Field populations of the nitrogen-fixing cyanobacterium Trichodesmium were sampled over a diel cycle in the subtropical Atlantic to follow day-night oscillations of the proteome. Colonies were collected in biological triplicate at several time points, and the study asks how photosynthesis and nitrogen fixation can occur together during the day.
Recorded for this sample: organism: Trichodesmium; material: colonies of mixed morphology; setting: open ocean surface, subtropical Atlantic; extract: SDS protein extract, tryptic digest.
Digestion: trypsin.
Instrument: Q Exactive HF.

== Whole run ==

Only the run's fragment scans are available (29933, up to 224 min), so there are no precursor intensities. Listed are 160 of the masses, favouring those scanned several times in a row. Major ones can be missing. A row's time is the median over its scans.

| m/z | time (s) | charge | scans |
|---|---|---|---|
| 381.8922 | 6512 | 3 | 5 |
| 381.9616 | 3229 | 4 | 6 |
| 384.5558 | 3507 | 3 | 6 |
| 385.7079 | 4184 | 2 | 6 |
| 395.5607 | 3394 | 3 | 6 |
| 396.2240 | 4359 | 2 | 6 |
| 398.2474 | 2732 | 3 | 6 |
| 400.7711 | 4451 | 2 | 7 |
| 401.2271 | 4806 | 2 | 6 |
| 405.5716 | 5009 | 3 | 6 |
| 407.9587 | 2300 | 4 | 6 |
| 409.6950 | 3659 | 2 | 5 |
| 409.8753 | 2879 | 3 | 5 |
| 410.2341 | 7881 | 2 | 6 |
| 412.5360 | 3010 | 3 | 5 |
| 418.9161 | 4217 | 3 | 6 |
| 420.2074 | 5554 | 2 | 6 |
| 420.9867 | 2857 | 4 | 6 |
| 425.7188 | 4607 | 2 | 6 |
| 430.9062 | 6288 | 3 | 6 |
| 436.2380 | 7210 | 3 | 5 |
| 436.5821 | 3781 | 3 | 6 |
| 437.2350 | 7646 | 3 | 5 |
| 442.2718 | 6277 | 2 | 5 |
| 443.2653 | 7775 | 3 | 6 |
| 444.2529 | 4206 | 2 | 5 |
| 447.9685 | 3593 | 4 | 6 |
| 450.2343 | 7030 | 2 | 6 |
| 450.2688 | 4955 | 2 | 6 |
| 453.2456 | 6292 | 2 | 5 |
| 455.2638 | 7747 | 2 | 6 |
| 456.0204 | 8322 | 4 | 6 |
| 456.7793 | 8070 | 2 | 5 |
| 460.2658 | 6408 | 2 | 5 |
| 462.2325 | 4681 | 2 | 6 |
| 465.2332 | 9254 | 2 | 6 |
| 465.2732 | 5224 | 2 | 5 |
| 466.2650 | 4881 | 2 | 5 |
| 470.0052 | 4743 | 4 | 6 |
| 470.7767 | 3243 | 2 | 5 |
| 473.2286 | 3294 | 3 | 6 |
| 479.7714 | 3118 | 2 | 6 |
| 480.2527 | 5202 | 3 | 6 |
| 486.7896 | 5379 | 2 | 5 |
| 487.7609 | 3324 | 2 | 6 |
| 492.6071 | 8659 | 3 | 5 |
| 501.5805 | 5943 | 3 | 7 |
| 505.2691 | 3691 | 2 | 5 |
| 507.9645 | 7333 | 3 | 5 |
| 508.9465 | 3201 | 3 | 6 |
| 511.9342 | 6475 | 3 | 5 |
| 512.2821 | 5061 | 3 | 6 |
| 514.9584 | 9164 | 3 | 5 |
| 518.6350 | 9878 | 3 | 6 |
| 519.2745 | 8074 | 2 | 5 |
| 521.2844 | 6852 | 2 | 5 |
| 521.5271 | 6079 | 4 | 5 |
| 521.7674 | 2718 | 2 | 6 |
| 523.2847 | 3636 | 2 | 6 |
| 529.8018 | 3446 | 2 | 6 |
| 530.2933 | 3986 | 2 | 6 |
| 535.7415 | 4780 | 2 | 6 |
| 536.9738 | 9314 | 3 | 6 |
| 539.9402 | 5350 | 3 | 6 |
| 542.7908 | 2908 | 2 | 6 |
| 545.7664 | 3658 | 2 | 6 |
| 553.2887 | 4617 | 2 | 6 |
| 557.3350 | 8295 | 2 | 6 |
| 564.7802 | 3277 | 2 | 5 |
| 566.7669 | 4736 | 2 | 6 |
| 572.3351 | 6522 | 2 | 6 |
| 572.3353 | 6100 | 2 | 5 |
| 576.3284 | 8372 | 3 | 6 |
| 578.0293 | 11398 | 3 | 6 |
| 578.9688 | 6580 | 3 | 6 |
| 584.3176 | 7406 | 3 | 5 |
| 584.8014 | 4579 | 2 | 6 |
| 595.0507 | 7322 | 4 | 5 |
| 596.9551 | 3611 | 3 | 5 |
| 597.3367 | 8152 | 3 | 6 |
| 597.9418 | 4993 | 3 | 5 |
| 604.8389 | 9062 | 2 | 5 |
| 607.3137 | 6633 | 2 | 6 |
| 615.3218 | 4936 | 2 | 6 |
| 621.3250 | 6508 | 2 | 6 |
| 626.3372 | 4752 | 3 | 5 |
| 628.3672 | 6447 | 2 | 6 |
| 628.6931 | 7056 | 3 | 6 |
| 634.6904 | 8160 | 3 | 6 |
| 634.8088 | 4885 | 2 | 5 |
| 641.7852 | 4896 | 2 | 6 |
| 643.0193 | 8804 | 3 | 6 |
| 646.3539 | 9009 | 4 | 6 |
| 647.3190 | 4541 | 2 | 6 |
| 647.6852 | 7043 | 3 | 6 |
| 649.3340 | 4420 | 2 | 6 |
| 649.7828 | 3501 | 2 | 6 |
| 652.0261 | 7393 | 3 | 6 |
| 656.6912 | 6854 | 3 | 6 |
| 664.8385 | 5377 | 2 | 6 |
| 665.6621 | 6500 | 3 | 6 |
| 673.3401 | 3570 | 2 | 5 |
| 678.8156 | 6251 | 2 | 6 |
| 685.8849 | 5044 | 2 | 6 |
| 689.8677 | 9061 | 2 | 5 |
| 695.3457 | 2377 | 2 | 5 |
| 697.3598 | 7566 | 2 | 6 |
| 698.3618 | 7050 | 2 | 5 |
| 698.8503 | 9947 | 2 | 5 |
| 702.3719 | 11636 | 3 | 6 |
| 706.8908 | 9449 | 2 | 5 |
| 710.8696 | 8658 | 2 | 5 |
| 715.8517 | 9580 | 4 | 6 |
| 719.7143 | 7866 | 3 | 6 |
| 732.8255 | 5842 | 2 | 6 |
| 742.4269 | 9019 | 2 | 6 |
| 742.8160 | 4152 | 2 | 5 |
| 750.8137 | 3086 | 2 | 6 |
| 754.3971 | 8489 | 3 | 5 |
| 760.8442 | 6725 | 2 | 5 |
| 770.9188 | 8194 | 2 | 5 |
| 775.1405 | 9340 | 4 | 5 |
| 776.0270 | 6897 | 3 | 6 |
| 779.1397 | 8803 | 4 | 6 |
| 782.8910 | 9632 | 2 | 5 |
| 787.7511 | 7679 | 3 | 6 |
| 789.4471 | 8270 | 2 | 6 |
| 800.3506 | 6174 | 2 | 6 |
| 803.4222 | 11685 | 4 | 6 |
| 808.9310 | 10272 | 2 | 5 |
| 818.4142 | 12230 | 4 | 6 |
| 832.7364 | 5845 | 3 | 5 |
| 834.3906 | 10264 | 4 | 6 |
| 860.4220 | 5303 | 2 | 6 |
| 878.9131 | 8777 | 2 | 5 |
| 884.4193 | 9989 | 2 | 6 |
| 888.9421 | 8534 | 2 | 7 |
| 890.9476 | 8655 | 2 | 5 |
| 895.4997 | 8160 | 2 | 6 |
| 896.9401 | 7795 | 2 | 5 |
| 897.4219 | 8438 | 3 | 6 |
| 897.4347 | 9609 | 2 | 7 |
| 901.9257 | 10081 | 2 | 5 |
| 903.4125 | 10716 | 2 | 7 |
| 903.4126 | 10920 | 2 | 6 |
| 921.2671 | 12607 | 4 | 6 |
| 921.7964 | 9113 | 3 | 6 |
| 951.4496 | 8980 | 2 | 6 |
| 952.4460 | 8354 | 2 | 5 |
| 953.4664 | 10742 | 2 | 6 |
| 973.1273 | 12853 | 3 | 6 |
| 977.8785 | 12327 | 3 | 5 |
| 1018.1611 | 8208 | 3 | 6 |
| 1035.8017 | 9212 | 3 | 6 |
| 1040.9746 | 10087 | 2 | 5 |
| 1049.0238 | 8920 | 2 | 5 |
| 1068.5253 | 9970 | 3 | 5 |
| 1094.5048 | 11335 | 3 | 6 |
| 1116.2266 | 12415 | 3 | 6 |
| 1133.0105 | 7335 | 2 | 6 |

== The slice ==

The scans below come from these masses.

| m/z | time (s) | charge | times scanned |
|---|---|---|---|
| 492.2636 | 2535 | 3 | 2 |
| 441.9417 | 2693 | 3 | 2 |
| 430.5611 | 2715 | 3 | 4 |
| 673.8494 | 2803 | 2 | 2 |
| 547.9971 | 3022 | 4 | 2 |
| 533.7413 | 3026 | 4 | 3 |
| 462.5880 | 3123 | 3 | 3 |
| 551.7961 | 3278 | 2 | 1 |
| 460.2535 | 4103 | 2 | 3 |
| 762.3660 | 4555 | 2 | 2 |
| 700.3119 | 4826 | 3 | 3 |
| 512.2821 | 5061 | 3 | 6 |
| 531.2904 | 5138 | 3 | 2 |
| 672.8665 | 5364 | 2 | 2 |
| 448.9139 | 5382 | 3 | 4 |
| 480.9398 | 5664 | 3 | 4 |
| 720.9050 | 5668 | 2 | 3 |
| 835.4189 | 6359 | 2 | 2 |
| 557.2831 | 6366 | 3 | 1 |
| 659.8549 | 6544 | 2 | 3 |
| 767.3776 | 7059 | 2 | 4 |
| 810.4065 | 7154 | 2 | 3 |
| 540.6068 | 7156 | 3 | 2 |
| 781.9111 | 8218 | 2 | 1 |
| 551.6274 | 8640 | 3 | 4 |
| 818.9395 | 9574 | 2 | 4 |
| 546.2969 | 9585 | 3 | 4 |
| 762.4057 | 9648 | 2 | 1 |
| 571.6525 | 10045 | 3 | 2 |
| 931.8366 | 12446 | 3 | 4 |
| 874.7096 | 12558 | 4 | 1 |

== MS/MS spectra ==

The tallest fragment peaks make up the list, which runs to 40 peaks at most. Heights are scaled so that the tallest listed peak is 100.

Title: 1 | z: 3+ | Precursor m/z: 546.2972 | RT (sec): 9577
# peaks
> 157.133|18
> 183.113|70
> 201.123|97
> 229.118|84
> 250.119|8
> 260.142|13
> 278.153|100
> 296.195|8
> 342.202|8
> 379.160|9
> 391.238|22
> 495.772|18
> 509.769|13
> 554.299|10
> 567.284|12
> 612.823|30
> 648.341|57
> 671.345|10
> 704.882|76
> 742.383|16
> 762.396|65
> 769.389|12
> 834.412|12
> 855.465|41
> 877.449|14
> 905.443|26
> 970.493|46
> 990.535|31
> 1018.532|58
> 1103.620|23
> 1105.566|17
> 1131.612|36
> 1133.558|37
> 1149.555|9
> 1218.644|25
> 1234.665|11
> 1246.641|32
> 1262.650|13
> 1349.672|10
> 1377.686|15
Assignment: LDLAGRELTNYLMK (prob. 0.99)
Matched peaks: {"a2": 201.123, "b2": 229.118, "y2-H2O": 260.142, "y2": 278.153, "b3": 342.202, "internal TNY": 379.160, "y3": 391.238, "y4": 554.299, "y10^2+": 612.823, "y11^2+": 648.341, "y12^2+": 704.882, "y13^2+": 762.396, "y6": 769.389, "a11": 1218.644, "b11": 1246.641}

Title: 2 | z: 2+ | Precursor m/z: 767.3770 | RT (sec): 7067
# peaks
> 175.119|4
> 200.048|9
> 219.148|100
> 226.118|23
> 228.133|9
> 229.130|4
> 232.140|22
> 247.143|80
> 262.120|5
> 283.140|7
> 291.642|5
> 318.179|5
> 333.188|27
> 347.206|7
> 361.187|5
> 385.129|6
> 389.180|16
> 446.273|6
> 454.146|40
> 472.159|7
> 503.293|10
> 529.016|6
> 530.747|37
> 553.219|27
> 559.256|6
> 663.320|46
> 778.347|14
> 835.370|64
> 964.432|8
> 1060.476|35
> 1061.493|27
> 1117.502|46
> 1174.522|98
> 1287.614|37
Assignment: FVIGGPQGDC[Carbamidomethyl]GLTGR (prob. 0.99)
Matched peaks: {"y1": 175.119, "a2": 219.148, "internal PQ": 226.118, "internal IGG": 228.133, "b2-H2O": 229.130, "y2": 232.140, "b2": 247.143, "internal GPQ": 283.140, "y3": 333.188, "y4": 446.273, "y5": 503.293, "y10^2+": 530.747, "y11^2+": 559.256, "y6": 663.320, "y7": 778.347, "y8": 835.370, "y10": 1060.476, "y11": 1117.502, "y12": 1174.522, "y13": 1287.614}

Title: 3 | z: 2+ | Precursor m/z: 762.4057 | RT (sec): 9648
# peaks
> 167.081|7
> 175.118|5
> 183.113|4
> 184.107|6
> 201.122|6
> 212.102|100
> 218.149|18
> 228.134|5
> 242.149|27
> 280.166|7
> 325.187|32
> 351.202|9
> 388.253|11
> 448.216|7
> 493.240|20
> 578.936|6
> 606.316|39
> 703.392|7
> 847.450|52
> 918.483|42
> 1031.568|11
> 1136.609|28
Assignment: [Gln->pyro-Glu]-QGLPNLAGSSIDAVAK (prob. 0.90)
Matched peaks: {"internal PN-CO": 184.107, "y2-NH3": 201.122, "internal PN": 212.102, "y2": 218.149, "internal NL": 228.134, "internal LAG": 242.149, "internal LPN": 325.187, "y4": 388.253, "b5": 493.240, "b6": 606.316, "y7": 703.392, "y9": 847.450, "y10": 918.483, "y11": 1031.568}

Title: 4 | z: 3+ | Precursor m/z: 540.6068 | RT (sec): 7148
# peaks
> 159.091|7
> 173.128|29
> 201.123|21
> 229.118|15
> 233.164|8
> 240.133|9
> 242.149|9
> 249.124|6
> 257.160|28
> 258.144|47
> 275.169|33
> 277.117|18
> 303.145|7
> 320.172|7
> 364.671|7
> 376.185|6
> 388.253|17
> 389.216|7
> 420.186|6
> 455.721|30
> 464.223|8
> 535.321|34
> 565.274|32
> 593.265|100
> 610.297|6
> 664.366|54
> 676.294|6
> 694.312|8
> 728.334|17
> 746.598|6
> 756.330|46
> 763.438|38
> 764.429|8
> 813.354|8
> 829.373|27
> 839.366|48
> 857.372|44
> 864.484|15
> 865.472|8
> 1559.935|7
Assignment: YRGSEYTVEFLQK (prob. 0.99)
Matched peaks: {"internal TV-CO": 173.128, "internal TV": 201.123, "internal VE": 229.118, "internal LQ": 242.149, "internal EF-CO": 249.124, "y2-H2O": 257.160, "y2-NH3": 258.144, "y2": 275.169, "internal EF": 277.117, "b2-NH3": 303.145, "b2": 320.172, "internal VEF": 376.185, "y3": 388.253, "internal FLQ": 389.216, "b7-H2O^2+": 420.186, "b4": 464.223, "y4": 535.321, "a5": 565.274, "b5": 593.265, "y5": 664.366, "a6": 728.334, "b6": 756.330, "y6": 763.438, "b7-H2O": 839.366, "b7": 857.372, "y7": 864.484}

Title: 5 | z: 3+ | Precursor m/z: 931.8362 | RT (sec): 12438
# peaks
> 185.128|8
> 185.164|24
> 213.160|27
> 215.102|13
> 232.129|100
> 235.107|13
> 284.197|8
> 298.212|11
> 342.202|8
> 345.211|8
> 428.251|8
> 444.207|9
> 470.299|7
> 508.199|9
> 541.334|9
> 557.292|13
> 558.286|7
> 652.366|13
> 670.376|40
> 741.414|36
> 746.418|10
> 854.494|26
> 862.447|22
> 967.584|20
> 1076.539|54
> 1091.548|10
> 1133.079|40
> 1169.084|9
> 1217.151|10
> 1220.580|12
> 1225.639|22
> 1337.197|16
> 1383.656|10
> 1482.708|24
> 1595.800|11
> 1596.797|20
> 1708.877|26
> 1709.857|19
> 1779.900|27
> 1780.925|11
Assignment: YAGTDIKLGGDEYVLLAEKDILAIVN (prob. 0.99)
Matched peaks: {"internal LA": 185.128, "internal VL-CO": 185.164, "internal VL": 213.160, "y2-NH3": 215.102, "y2": 232.129, "b2": 235.107, "internal AIV": 284.197, "internal LLA": 298.212, "internal DIL": 342.202, "y3": 345.211, "internal AEKD": 444.207, "internal DIKL": 470.299, "b5": 508.199, "b20^2+": 1076.539, "b11": 1091.548, "b21^2+": 1133.079, "b12": 1220.580, "b13": 1383.656, "b14": 1482.708, "b15": 1595.800, "b15 13C": 1596.797, "b16": 1708.877, "b17": 1779.900}

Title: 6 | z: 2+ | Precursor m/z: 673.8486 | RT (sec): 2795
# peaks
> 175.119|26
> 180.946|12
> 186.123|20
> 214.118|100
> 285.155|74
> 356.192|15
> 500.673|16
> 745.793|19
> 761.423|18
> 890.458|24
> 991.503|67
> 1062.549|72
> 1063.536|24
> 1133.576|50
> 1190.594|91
Assignment: [Carbamidomethyl]-VGAATETELKDR (prob. 0.90)
Matched peaks: {"y1": 175.119, "a2": 186.123, "b2": 214.118, "b3": 285.155, "b4": 356.192, "y7": 890.458, "y8": 991.503, "y9": 1062.549, "y10": 1133.576, "y11": 1190.594}

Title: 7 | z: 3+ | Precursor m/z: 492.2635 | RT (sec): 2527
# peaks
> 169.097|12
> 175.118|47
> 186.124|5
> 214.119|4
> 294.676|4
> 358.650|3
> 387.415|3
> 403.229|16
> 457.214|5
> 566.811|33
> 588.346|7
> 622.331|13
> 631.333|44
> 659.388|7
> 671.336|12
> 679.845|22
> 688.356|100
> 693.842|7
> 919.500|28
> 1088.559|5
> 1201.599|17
Assignment: VNEGRPYAGKIDR (prob. 0.99)
Matched peaks: {"y1": 175.118, "a2": 186.124, "b2": 214.119, "y5^2+": 294.676, "y3": 403.229, "internal NEGR": 457.214, "y10^2+": 566.811, "y5": 588.346, "y11-H2O^2+": 622.331, "y11^2+": 631.333, "y6": 659.388, "y12-NH3^2+": 679.845, "y12^2+": 688.356, "y8": 919.500}

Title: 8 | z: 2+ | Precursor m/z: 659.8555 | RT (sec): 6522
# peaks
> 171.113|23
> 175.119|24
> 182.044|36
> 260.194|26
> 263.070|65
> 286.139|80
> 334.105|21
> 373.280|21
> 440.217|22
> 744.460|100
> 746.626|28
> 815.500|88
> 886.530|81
Assignment: GIDM[Oxidation]AAGNSILIK (prob. 0.99)
Matched peaks: {"b2": 171.113, "y2": 260.194, "internal DM[Oxidation]": 263.070, "b3": 286.139, "internal DM[Oxidation]A": 334.105, "y3": 373.280, "y7": 744.460, "y8": 815.500, "y9": 886.530}

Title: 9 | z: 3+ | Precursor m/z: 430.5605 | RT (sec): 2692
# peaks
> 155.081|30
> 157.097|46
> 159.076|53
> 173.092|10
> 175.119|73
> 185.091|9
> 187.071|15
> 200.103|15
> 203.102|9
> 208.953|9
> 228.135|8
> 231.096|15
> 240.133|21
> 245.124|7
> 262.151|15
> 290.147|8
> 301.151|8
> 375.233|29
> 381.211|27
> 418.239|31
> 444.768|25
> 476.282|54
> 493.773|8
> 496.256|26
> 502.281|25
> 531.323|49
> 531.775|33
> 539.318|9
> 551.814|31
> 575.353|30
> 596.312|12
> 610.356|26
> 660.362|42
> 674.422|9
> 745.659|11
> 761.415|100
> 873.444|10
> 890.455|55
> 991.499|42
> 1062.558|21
Against scan 6, this peptide measures about 57.02 Da lighter. Recurring here: scan 6's y1, y7 and y8. Moved by the same mass: that scan's b2 to 157.097, b3 to 228.135.
Assignment: VGAATETELKDR (prob. 0.99)
Matched peaks: {"internal AT-H2O": 155.081, "b2": 157.097, "internal AT": 173.092, "y1": 175.119, "internal GAA": 200.103, "internal TE-CO": 203.102, "b3": 228.135, "internal TE": 231.096, "y2": 290.147, "internal GAAT": 301.151, "y6^2+": 381.211, "y3": 418.239, "y8^2+": 496.256, "y4": 531.323, "y9^2+": 531.775, "y5": 660.362, "y6": 761.415, "y7": 890.455, "y8": 991.499}

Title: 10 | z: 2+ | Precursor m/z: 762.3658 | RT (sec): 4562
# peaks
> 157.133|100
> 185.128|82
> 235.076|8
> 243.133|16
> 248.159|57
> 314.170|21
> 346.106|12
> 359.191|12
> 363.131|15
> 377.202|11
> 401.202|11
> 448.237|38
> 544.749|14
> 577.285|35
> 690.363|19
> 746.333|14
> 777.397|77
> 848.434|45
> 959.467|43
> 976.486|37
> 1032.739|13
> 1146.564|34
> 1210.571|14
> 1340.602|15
Assignment: AIESM[Oxidation]QSSLE[Methyl]AEAK (prob. 0.20); alternatively AIESM[Oxidation]QSSLEAE[Methyl]AK (prob. 0.20)
The fragments leave the site open.
Matched peaks, assuming the first: {"a2": 157.133, "b2": 185.128, "internal SM[Oxidation]": 235.076, "internal IE": 243.133, "b3": 314.170, "internal SM[Oxidation]Q": 363.131, "b4": 401.202, "y8": 848.434, "y9-NH3": 959.467, "y9": 976.486, "y11-CH4SO": 1146.564, "y11": 1210.571}

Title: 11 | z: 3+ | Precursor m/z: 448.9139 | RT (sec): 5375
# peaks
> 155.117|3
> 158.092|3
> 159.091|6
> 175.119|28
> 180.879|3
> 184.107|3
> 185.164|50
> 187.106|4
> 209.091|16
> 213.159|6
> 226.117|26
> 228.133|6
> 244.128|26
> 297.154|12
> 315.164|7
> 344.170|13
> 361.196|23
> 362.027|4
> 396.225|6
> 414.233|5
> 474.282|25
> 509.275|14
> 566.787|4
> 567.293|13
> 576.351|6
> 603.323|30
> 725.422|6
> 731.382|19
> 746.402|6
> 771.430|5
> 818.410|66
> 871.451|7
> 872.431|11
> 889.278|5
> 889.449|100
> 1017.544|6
Assignment: IVDKASQELWR (prob. 0.99)
Matched peaks: {"y1-NH3": 158.092, "immonium W": 159.091, "y1": 175.119, "a2": 185.164, "b2": 213.159, "internal DK": 244.128, "internal DKA": 315.164, "y2-NH3": 344.170, "y2": 361.196, "internal VDKA": 414.233, "y3": 474.282, "y8^2+": 509.275, "y9^2+": 566.787, "y4": 603.323, "y5": 731.382, "y6": 818.410, "b8": 871.451, "y7-NH3": 872.431, "y7": 889.449, "y8": 1017.544}

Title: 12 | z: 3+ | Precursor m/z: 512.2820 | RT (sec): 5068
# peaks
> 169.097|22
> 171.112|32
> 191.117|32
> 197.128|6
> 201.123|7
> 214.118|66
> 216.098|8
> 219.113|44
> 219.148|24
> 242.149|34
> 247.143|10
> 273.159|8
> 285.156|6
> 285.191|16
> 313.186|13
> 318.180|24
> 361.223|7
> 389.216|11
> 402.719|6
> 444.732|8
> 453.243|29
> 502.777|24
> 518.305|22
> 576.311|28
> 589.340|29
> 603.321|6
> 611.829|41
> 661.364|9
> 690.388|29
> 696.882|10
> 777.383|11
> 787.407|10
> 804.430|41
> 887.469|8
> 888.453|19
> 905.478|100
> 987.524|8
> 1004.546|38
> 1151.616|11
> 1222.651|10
Assignment: AAAVAFVTNTASQRK (prob. 0.99)
Matched peaks: {"internal AV": 171.112, "internal AF-CO": 191.117, "internal VT": 201.123, "b3": 214.118, "internal TN": 216.098, "internal AF": 219.113, "internal FV-CO": 219.148, "internal AAV": 242.149, "internal FV": 247.143, "a4": 285.191, "b4": 313.186, "internal VAF": 318.180, "internal AVAF": 389.216, "y7^2+": 402.719, "y8-NH3^2+": 444.732, "y8^2+": 453.243, "y9^2+": 502.777, "y4": 518.305, "y10^2+": 576.311, "y5": 589.340, "y11-NH3^2+": 603.321, "y11^2+": 611.829, "y12^2+": 661.364, "y6": 690.388, "y13^2+": 696.882, "y7-NH3": 787.407, "y7": 804.430, "y8-H2O": 887.469, "y8-NH3": 888.453, "y8": 905.478, "y9-NH3": 987.524, "y9": 1004.546, "y10": 1151.616, "y11": 1222.651}

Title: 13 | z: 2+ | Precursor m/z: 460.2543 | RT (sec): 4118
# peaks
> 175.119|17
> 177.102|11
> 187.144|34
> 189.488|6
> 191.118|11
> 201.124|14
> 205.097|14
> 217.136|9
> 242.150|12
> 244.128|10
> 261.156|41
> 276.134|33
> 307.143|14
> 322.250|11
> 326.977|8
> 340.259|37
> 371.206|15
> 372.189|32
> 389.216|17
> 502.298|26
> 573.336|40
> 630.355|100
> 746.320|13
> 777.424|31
Assignment: no peptide assigned

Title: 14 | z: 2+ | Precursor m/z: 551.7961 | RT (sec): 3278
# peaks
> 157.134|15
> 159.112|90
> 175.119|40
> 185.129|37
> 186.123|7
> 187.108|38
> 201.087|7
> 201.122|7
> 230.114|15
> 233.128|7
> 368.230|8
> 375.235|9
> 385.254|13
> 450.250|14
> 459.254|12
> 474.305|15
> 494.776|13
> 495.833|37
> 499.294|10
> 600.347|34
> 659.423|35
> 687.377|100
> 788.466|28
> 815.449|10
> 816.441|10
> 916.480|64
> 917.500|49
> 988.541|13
Assignment: SVTQSTNPLR (prob. 0.99)
Matched peaks: {"a2": 159.112, "y1": 175.119, "b2": 187.108, "internal VT": 201.122, "internal TQ": 230.114, "y3-NH3": 368.230, "y3": 385.254, "y4": 499.294, "y5": 600.347, "y6": 687.377, "y7": 815.449, "y8": 916.480}

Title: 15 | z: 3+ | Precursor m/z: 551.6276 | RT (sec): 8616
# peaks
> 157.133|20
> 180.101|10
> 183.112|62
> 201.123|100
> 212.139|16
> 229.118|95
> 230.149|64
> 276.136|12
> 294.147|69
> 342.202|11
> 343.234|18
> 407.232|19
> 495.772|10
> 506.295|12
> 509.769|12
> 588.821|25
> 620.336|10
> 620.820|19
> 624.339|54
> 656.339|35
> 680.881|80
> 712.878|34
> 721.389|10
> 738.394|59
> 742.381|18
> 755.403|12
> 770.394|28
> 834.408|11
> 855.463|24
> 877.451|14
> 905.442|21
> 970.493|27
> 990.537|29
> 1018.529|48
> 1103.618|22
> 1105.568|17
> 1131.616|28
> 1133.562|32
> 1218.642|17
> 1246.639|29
Relative to scan 1, this peptide measures about 15.99 Da heavier. Recurring here: scan 1's b2, b3 and b11. Moved by the same mass, divided by the ion's charge: that scan's y2 to 294.147, y3 to 407.232, y10^2+ to 620.820, y11^2+ to 656.339, y12^2+ to 712.878.
Assignment: LDLAGRELTNYLM[Oxidation]K (prob. 0.99)
Matched peaks: {"a2": 201.123, "b2": 229.118, "y2-CH4SO": 230.149, "y2-H2O": 276.136, "y2": 294.147, "b3": 342.202, "y3-CH4SO": 343.234, "y3": 407.232, "y4-CH4SO": 506.295, "y10-CH4SO^2+": 588.821, "y5-CH4SO": 620.336, "y10^2+": 620.820, "y11-CH4SO^2+": 624.339, "y11^2+": 656.339, "y12-CH4SO^2+": 680.881, "y12^2+": 712.878, "y6-CH4SO": 721.389, "y13-CH4SO^2+": 738.394, "b7": 755.403, "y13^2+": 770.394, "a11": 1218.642, "b11": 1246.639}

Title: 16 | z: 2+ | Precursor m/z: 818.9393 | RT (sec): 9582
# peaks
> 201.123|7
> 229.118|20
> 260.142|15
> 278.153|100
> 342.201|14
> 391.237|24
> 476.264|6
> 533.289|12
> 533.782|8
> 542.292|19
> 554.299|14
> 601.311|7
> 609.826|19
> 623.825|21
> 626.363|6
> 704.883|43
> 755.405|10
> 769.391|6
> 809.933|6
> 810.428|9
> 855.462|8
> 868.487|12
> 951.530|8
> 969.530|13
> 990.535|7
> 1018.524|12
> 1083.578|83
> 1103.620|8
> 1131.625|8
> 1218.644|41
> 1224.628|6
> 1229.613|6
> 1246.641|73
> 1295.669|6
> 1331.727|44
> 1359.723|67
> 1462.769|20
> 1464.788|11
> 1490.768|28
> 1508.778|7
Same neutral mass as scan 1, in a different charge state and at about the same time. The peaks in common include scan 1's b2, b3, b11, y2, y3, y4, y6 and y12^2+.
Assignment: LDLAGRELTNYLMK (prob. 0.99)
Matched peaks: {"a2": 201.123, "b2": 229.118, "y2-H2O": 260.142, "y2": 278.153, "b3": 342.201, "y3": 391.237, "b9-H2O^2+": 476.264, "b10-H2O^2+": 533.289, "b10-NH3^2+": 533.782, "b10^2+": 542.292, "y4": 554.299, "b11^2+": 623.825, "b6": 626.363, "y12^2+": 704.883, "b7": 755.405, "y6": 769.391, "precursor-H2O^2+": 809.933, "precursor-NH3^2+": 810.428, "b8": 868.487, "b9-H2O": 951.530, "b9": 969.530, "b10": 1083.578, "a11": 1218.644, "y10": 1224.628, "b11-NH3": 1229.613, "b11": 1246.641, "y11": 1295.669, "a12": 1331.727, "b12": 1359.723, "a13": 1462.769, "b13": 1490.768}

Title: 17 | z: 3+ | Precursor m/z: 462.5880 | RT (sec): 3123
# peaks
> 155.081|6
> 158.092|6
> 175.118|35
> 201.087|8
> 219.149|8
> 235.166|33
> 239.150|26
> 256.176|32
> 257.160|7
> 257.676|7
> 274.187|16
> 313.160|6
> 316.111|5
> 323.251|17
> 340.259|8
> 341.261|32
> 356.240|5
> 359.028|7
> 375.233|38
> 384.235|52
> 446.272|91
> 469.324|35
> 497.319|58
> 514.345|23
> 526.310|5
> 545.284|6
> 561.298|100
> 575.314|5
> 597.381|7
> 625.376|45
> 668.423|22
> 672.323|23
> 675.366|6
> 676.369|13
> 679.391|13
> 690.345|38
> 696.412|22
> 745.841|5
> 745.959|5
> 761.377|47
Assignment: VRQLQAEDATVR (prob. 0.99)
Matched peaks: {"y1-NH3": 158.092, "y1": 175.118, "internal AE": 201.087, "b2-NH3": 239.150, "b2": 256.176, "y2-NH3": 257.160, "y2": 274.187, "internal AED": 316.111, "a3": 356.240, "y3": 375.233, "b3": 384.235, "y4": 446.272, "a4": 469.324, "b4": 497.319, "internal RQLQ": 526.310, "y5": 561.298, "a5": 597.381, "b5": 625.376, "a6": 668.423, "y6-H2O": 672.323, "b6-NH3": 679.391, "y6": 690.345, "b6": 696.412, "y7": 761.377}

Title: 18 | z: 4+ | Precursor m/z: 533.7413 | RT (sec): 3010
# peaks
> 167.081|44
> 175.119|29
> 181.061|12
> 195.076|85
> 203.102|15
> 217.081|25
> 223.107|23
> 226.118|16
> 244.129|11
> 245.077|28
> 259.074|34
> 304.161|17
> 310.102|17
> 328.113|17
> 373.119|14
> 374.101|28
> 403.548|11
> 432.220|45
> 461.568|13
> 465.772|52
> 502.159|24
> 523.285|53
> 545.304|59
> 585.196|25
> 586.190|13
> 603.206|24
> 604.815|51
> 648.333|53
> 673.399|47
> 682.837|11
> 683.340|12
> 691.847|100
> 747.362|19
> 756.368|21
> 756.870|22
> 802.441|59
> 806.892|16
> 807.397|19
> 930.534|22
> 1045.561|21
Assignment: QM[Oxidation]EETDSSYDKEKLQER (prob. 0.99)
Matched peaks: {"y1": 175.119, "internal TD": 217.081, "internal DK": 244.129, "b2-NH3": 259.074, "y2": 304.161, "y9^3+": 403.548, "y3": 432.220, "y11^3+": 461.568, "y7^2+": 465.772, "y8^2+": 523.285, "y4": 545.304, "y9^2+": 604.815, "y10^2+": 648.333, "y5": 673.399, "y11-H2O^2+": 682.837, "y11-NH3^2+": 683.340, "y11^2+": 691.847, "y6": 802.441, "y7": 930.534, "y8": 1045.561}

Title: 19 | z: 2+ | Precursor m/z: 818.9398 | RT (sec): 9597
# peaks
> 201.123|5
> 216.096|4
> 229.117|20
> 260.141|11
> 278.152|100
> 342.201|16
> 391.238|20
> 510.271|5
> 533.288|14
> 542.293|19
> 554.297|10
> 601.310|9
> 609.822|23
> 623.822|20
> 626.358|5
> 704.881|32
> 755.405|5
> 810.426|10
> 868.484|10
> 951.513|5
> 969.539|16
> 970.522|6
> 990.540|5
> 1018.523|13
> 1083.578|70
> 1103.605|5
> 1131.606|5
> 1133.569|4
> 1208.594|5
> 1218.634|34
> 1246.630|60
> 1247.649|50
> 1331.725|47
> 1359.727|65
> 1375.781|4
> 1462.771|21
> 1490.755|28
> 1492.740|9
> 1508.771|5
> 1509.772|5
The same precursor as scan 16 and at about the same time. The peaks in common include scan 16's b11, b11^2+, b12, b13, y2, y3, y4 and y12^2+.
Assignment: LDLAGRELTNYLMK (prob. 0.99)
Matched peaks: {"a2": 201.123, "internal TN": 216.096, "b2": 229.117, "y2-H2O": 260.141, "y2": 278.152, "b3": 342.201, "y3": 391.238, "b10-H2O^2+": 533.288, "b10^2+": 542.293, "y4": 554.297, "b11^2+": 623.822, "b6": 626.358, "y12^2+": 704.881, "b7": 755.405, "precursor-NH3^2+": 810.426, "b8": 868.484, "b9-H2O": 951.513, "b9": 969.539, "b10": 1083.578, "b11": 1246.630, "a12": 1331.725, "b12": 1359.727, "a13": 1462.771, "b13": 1490.755}

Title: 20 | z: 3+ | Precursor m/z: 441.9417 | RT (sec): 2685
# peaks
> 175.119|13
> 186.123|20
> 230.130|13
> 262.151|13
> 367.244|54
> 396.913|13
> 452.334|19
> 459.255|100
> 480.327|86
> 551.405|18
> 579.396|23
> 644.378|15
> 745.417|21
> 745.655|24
Assignment: RPLLVTGKPGTGK (prob. 0.90)
Matched peaks: {"b3-H2O^2+": 175.119, "y2-H2O": 186.123, "y5^2+": 230.130, "b3": 367.244, "a4": 452.334, "y5": 459.255, "b4": 480.327, "b5": 579.396, "y8": 745.417}

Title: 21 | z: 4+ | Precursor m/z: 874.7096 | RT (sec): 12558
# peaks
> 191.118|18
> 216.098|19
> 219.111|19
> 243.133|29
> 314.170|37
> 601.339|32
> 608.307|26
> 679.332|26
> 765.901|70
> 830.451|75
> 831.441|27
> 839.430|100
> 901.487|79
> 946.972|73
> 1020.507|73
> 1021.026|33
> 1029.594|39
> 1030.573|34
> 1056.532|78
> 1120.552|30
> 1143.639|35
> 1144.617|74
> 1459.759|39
Assignment: IKLELAQFAELEAFSQFASDLDKATQNQLAR (prob. 0.90)
Matched peaks: {"internal FA-CO": 191.118, "internal SQ": 216.098, "internal FA": 219.111, "internal LE": 243.133, "internal ELA": 314.170, "y5": 601.339, "y14^2+": 765.901, "y7": 830.451, "y15^2+": 839.430, "y8": 901.487, "y17^2+": 946.972, "y18^2+": 1020.507, "y9": 1029.594, "y20^2+": 1120.552, "b10": 1143.639, "y10": 1144.617, "y13": 1459.759}

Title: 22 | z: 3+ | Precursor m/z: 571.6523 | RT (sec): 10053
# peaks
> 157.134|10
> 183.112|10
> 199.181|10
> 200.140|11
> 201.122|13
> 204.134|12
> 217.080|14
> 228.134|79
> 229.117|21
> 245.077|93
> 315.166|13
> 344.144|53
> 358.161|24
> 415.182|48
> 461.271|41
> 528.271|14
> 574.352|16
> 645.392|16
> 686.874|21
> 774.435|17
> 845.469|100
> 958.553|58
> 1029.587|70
Assignment: GGIIDEVALAEALKEGK (prob. 0.99)
Matched peaks: {"a3": 200.140, "internal ID-CO": 201.122, "y2": 204.134, "internal DE-CO": 217.080, "b3": 228.134, "internal ID": 229.117, "internal DE": 245.077, "y3-H2O": 315.166, "internal DEV": 344.144, "internal IDE": 358.161, "internal DEVA": 415.182, "y4": 461.271, "y5": 574.352, "y6": 645.392, "y13^2+": 686.874, "y7": 774.435, "y8": 845.469, "y9": 958.553, "y10": 1029.587}

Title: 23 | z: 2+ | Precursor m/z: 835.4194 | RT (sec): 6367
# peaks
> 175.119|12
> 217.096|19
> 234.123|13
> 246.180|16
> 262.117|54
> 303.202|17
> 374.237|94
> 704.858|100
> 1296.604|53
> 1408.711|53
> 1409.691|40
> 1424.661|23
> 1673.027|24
Assignment: FNP[Oxidation]TFYRAPADAGVK (prob. 0.20); alternatively FNPTFYRAP[Oxidation]ADAGVK (prob. 0.20)
The fragments leave the site open.
Matched peaks, assuming the first: {"a2": 234.123, "y2": 246.180, "b2": 262.117, "y3": 303.202, "y4": 374.237, "y13^2+": 704.858, "b11": 1296.604, "y13": 1408.711, "b13": 1424.661}

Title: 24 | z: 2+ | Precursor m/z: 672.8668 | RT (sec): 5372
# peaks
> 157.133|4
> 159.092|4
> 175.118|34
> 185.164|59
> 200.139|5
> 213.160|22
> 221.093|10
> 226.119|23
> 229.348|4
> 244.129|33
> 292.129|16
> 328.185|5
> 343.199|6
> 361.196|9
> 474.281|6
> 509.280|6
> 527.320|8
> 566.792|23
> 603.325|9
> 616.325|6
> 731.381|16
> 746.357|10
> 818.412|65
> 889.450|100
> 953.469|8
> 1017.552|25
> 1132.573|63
Same neutral mass as scan 11, in a different charge state and at about the same time. The peaks in common include scan 11's y3, y4, y5, y6, y7, y8, y8^2+ and y9^2+.
Assignment: IVDKASQELWR (prob. 0.99)
Matched peaks: {"immonium W": 159.092, "y1": 175.118, "a2": 185.164, "internal KA": 200.139, "b2": 213.160, "internal DK": 244.129, "b3": 328.185, "internal VDK": 343.199, "y2": 361.196, "y3": 474.281, "y8^2+": 509.280, "b5": 527.320, "y9^2+": 566.792, "y4": 603.325, "y10^2+": 616.325, "y5": 731.381, "y6": 818.412, "y7": 889.450, "y8": 1017.552, "y9": 1132.573}

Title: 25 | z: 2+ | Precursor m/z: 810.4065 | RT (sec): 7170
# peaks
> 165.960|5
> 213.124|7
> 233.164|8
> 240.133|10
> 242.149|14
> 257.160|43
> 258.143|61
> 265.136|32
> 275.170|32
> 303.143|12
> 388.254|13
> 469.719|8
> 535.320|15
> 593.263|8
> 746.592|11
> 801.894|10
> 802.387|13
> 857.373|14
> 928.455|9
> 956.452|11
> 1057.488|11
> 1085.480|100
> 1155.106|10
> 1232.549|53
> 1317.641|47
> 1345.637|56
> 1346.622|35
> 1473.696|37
The same neutral mass as scan 4, at another charge and at about the same time. Recurring here: scan 4's b5, b7, y2, y3 and y4.
Assignment: YRGSEYTVEFLQK (prob. 0.99)
Matched peaks: {"internal LQ": 242.149, "y2-H2O": 257.160, "y2-NH3": 258.143, "y2": 275.170, "b2-NH3": 303.143, "y3": 388.254, "b8-H2O^2+": 469.719, "y4": 535.320, "b5": 593.263, "precursor-NH3^2+": 801.894, "b7": 857.373, "b8": 956.452, "a9": 1057.488, "b9": 1085.480, "b10": 1232.549, "a11": 1317.641, "b11": 1345.637, "b12": 1473.696}

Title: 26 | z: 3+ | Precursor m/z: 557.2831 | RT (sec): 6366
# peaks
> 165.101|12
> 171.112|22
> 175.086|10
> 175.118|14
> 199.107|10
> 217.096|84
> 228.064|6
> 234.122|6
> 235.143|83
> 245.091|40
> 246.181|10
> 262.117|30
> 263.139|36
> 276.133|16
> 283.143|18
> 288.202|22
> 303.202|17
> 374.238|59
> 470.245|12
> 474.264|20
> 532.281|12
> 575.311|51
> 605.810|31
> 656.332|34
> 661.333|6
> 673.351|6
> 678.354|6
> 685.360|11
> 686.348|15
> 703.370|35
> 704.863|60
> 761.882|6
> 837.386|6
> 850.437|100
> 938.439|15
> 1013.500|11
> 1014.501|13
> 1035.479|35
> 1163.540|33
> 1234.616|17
Assignment: FNPTFYRAP[Oxidation]ADAGVK (prob. 0.70)
Matched peaks: {"a2": 234.122, "b2-NH3": 245.091, "y2": 246.181, "b2": 262.117, "y3": 303.202, "y4": 374.238, "y13^3+": 470.245, "y10^2+": 532.281, "y11^2+": 605.810, "y12^2+": 656.332, "y7": 673.351, "y13^2+": 704.863, "y14^2+": 761.882}

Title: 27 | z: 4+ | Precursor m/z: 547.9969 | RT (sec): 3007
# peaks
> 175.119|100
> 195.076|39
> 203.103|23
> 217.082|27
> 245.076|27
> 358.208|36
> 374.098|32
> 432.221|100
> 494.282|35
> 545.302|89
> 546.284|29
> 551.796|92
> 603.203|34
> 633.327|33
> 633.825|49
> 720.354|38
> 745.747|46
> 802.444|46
Compared with scan 18, this peptide measures about 57.02 Da heavier. Recurring here: scan 18's y1, y3, y4 and y6. Moved by the same mass, divided by the ion's charge: scan 18's y7^2+ to 494.282, y8^2+ to 551.796, y9^2+ to 633.327, y11^2+ to 720.354.
Assignment: QM[Oxidation]EETDSSYDK[Carbamidomethyl]EKLQER (prob. 0.50); alternatively QM[Oxidation]EETDSSYDKE[Carbamidomethyl]KLQER (prob. 0.10); alternatively QM[Oxidation]EETDSSYDKEK[Carbamidomethyl]LQER (prob. 0.10)
The fragments leave the site open.
Matched peaks, assuming the first: {"y1": 175.119, "internal TD": 217.082, "y3": 432.221, "y7^2+": 494.282, "y4": 545.302, "y8^2+": 551.796, "y9^2+": 633.327, "y9^2+ 13C": 633.825, "y11^2+": 720.354, "y6": 802.444}

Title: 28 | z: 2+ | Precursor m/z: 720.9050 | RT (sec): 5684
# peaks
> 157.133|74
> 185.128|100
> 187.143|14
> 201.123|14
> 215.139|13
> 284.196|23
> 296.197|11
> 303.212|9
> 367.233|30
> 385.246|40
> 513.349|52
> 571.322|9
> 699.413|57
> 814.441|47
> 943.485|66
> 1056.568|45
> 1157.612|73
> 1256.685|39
Assignment: AIVTLEDGEPIRK (prob. 0.99)
Matched peaks: {"a2": 157.133, "b2": 185.128, "internal TL-CO": 187.143, "internal VT": 201.123, "internal TL": 215.139, "b3": 284.196, "y2": 303.212, "b4-H2O": 367.233, "b4": 385.246, "y4": 513.349, "y6": 699.413, "y7": 814.441, "y8": 943.485, "y9": 1056.568, "y10": 1157.612, "y11": 1256.685}

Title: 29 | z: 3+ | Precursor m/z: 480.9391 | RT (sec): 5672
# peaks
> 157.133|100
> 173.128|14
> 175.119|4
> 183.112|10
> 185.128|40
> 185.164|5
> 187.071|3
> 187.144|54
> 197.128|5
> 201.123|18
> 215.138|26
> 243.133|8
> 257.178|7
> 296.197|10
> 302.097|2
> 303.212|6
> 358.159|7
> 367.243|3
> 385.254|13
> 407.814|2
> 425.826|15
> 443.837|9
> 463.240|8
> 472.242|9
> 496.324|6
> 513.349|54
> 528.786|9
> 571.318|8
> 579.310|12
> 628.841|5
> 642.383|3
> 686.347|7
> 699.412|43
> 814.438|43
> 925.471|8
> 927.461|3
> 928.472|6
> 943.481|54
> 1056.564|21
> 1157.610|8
Same neutral mass as scan 28, in a different charge state and at about the same time. Shared peaks include scan 28's b2, y2, y4, y6, y7, y8, y9 and y10.
Assignment: AIVTLEDGEPIRK (prob. 0.99)
Matched peaks: {"a2": 157.133, "internal VT-CO": 173.128, "internal VT-H2O": 183.112, "b2": 185.128, "internal GE": 187.071, "internal TL-CO": 187.144, "internal TL-H2O": 197.128, "internal VT": 201.123, "internal TL": 215.138, "internal LE": 243.133, "y4^2+": 257.178, "internal EDG": 302.097, "y2": 303.212, "internal LED": 358.159, "internal PIR": 367.243, "y8-H2O^2+": 463.240, "y8^2+": 472.242, "y4-NH3": 496.324, "y4": 513.349, "y9^2+": 528.786, "y10^2+": 579.310, "y11^2+": 628.841, "y6": 699.412, "y7": 814.438, "y8-H2O": 925.471, "y8": 943.481, "y9": 1056.564, "y10": 1157.610}

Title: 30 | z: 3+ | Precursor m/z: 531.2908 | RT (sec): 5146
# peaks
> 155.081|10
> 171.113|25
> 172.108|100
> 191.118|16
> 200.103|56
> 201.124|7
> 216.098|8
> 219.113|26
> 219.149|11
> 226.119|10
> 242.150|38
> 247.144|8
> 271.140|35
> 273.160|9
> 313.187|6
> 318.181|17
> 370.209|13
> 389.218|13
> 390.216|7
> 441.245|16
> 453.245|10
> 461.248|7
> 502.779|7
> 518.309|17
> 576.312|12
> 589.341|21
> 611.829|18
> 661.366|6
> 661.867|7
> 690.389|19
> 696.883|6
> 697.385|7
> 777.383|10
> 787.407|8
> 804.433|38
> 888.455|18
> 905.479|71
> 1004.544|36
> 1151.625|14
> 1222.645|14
Against scan 12, the neutral mass is about 57.03 Da heavier. The peaks in common include scan 12's y9, y9^2+, y10, y10^2+, y11, y11^2+, y12^2+ and y13^2+. Shifted by that mass: scan 12's b3 to 271.140, b4 to 370.209.
Assignment: [Carbamidomethyl]-AAAVAFVTNTASQRK (prob. 0.70)
Matched peaks: {"internal AV": 171.113, "a2": 172.108, "internal AF-CO": 191.118, "b2": 200.103, "internal VT": 201.124, "internal TN": 216.098, "internal AF": 219.113, "internal FV-CO": 219.149, "internal AAV": 242.150, "internal FV": 247.144, "b3": 271.140, "internal AAVA": 313.187, "internal VAF": 318.181, "b4": 370.209, "internal AVAF": 389.218, "b5": 441.245, "y8^2+": 453.245, "y9^2+": 502.779, "y4": 518.309, "y10^2+": 576.312, "y5": 589.341, "y11^2+": 611.829, "y12^2+": 661.366, "y12^2+ 13C": 661.867, "y6": 690.389, "y13^2+": 696.883, "y13^2+ 13C": 697.385, "y7-NH3": 787.407, "y7": 804.433, "y8-NH3": 888.455, "y8": 905.479, "y9": 1004.544, "y10": 1151.625, "y11": 1222.645}

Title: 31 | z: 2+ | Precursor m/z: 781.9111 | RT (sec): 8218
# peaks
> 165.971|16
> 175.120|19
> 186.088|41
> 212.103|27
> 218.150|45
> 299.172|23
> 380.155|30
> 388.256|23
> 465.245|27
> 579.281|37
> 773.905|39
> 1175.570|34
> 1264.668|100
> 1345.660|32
Assignment: QGLPNLAGSSIDAVAK + a sodium ion in place of a proton (+21.982 Da) (site open) (prob. 0.40)
Matched peaks: {"b2": 186.088, "internal PN": 212.103, "y2": 218.150, "b3": 299.172, "y4": 388.256, "b12": 1175.570}

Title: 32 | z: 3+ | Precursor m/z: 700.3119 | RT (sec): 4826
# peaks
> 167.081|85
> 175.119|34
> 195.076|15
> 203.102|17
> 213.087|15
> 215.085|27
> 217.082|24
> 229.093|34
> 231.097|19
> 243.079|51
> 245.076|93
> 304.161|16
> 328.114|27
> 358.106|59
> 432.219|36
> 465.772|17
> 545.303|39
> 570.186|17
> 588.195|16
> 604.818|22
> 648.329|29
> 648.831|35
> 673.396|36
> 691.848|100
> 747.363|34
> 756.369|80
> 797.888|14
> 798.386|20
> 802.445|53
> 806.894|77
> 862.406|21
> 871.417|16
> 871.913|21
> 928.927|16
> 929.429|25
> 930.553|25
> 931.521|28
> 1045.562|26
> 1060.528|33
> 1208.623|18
Against scan 18, the neutral mass is about 33.02 Da lighter. Recurring here: that scan's y4, y5, y6, y7^2+, y8, y9^2+, y10^2+ and y11^2+.
Assignment: [Gln->pyro-Glu]-QMEETDSSYDKEKLQER (prob. 0.99)
Matched peaks: {"y1": 175.119, "a2": 215.085, "b2": 243.079, "y2": 304.161, "y3": 432.219, "y7^2+": 465.772, "y4": 545.303, "y9^2+": 604.818, "y10^2+": 648.329, "y10^2+ 13C": 648.831, "y5": 673.396, "y11^2+": 691.848, "y6": 802.445, "y15^2+": 928.927, "y15^2+ 13C": 929.429, "y8": 1045.562, "y9": 1208.623}

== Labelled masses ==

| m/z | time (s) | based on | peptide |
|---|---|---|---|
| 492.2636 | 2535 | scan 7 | VNEGRPYAGKIDR |
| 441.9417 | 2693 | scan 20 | RPLLVTGKPGTGK |
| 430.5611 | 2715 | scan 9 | VGAATETELKDR |
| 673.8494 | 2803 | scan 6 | [Carbamidomethyl]-VGAATETELKDR |
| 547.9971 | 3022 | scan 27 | QM[Oxidation]EETDSSYDK[Carbamidomethyl]EKLQER (uncertain) |
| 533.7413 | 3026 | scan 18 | QM[Oxidation]EETDSSYDKEKLQER |
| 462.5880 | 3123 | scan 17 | VRQLQAEDATVR |
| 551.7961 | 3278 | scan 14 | SVTQSTNPLR |
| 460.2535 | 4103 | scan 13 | unlabelled |
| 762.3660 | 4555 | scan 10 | AIESM[Oxidation]QSSLE[Methyl]AEAK (only a guess) |
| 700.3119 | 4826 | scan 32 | [Gln->pyro-Glu]-QMEETDSSYDKEKLQER |
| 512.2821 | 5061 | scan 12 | AAAVAFVTNTASQRK |
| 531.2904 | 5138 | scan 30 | [Carbamidomethyl]-AAAVAFVTNTASQRK (uncertain) |
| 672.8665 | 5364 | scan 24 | IVDKASQELWR |
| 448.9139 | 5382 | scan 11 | IVDKASQELWR |
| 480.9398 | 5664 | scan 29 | AIVTLEDGEPIRK |
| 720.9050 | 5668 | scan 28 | AIVTLEDGEPIRK |
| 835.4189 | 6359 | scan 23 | FNP[Oxidation]TFYRAPADAGVK (only a guess) |
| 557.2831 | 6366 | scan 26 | FNPTFYRAP[Oxidation]ADAGVK (uncertain) |
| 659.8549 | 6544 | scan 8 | GIDM[Oxidation]AAGNSILIK |
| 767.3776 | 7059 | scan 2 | FVIGGPQGDC[Carbamidomethyl]GLTGR |
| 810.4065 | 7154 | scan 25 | YRGSEYTVEFLQK |
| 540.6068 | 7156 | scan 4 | YRGSEYTVEFLQK |
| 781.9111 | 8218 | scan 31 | QGLPNLAGSSIDAVAK with a sodium ion in place of a proton (+21.982 Da) (unlocalised) (only a guess) |
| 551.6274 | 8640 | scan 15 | LDLAGRELTNYLM[Oxidation]K |
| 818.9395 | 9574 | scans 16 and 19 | LDLAGRELTNYLMK |
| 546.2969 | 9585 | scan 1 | LDLAGRELTNYLMK |
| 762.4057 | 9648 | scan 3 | [Gln->pyro-Glu]-QGLPNLAGSSIDAVAK |
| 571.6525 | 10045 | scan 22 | GGIIDEVALAEALKEGK |
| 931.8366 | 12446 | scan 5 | YAGTDIKLGGDEYVLLAEKDILAIVN |
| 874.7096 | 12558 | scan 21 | IKLELAQFAELEAFSQFASDLDKATQNQLAR |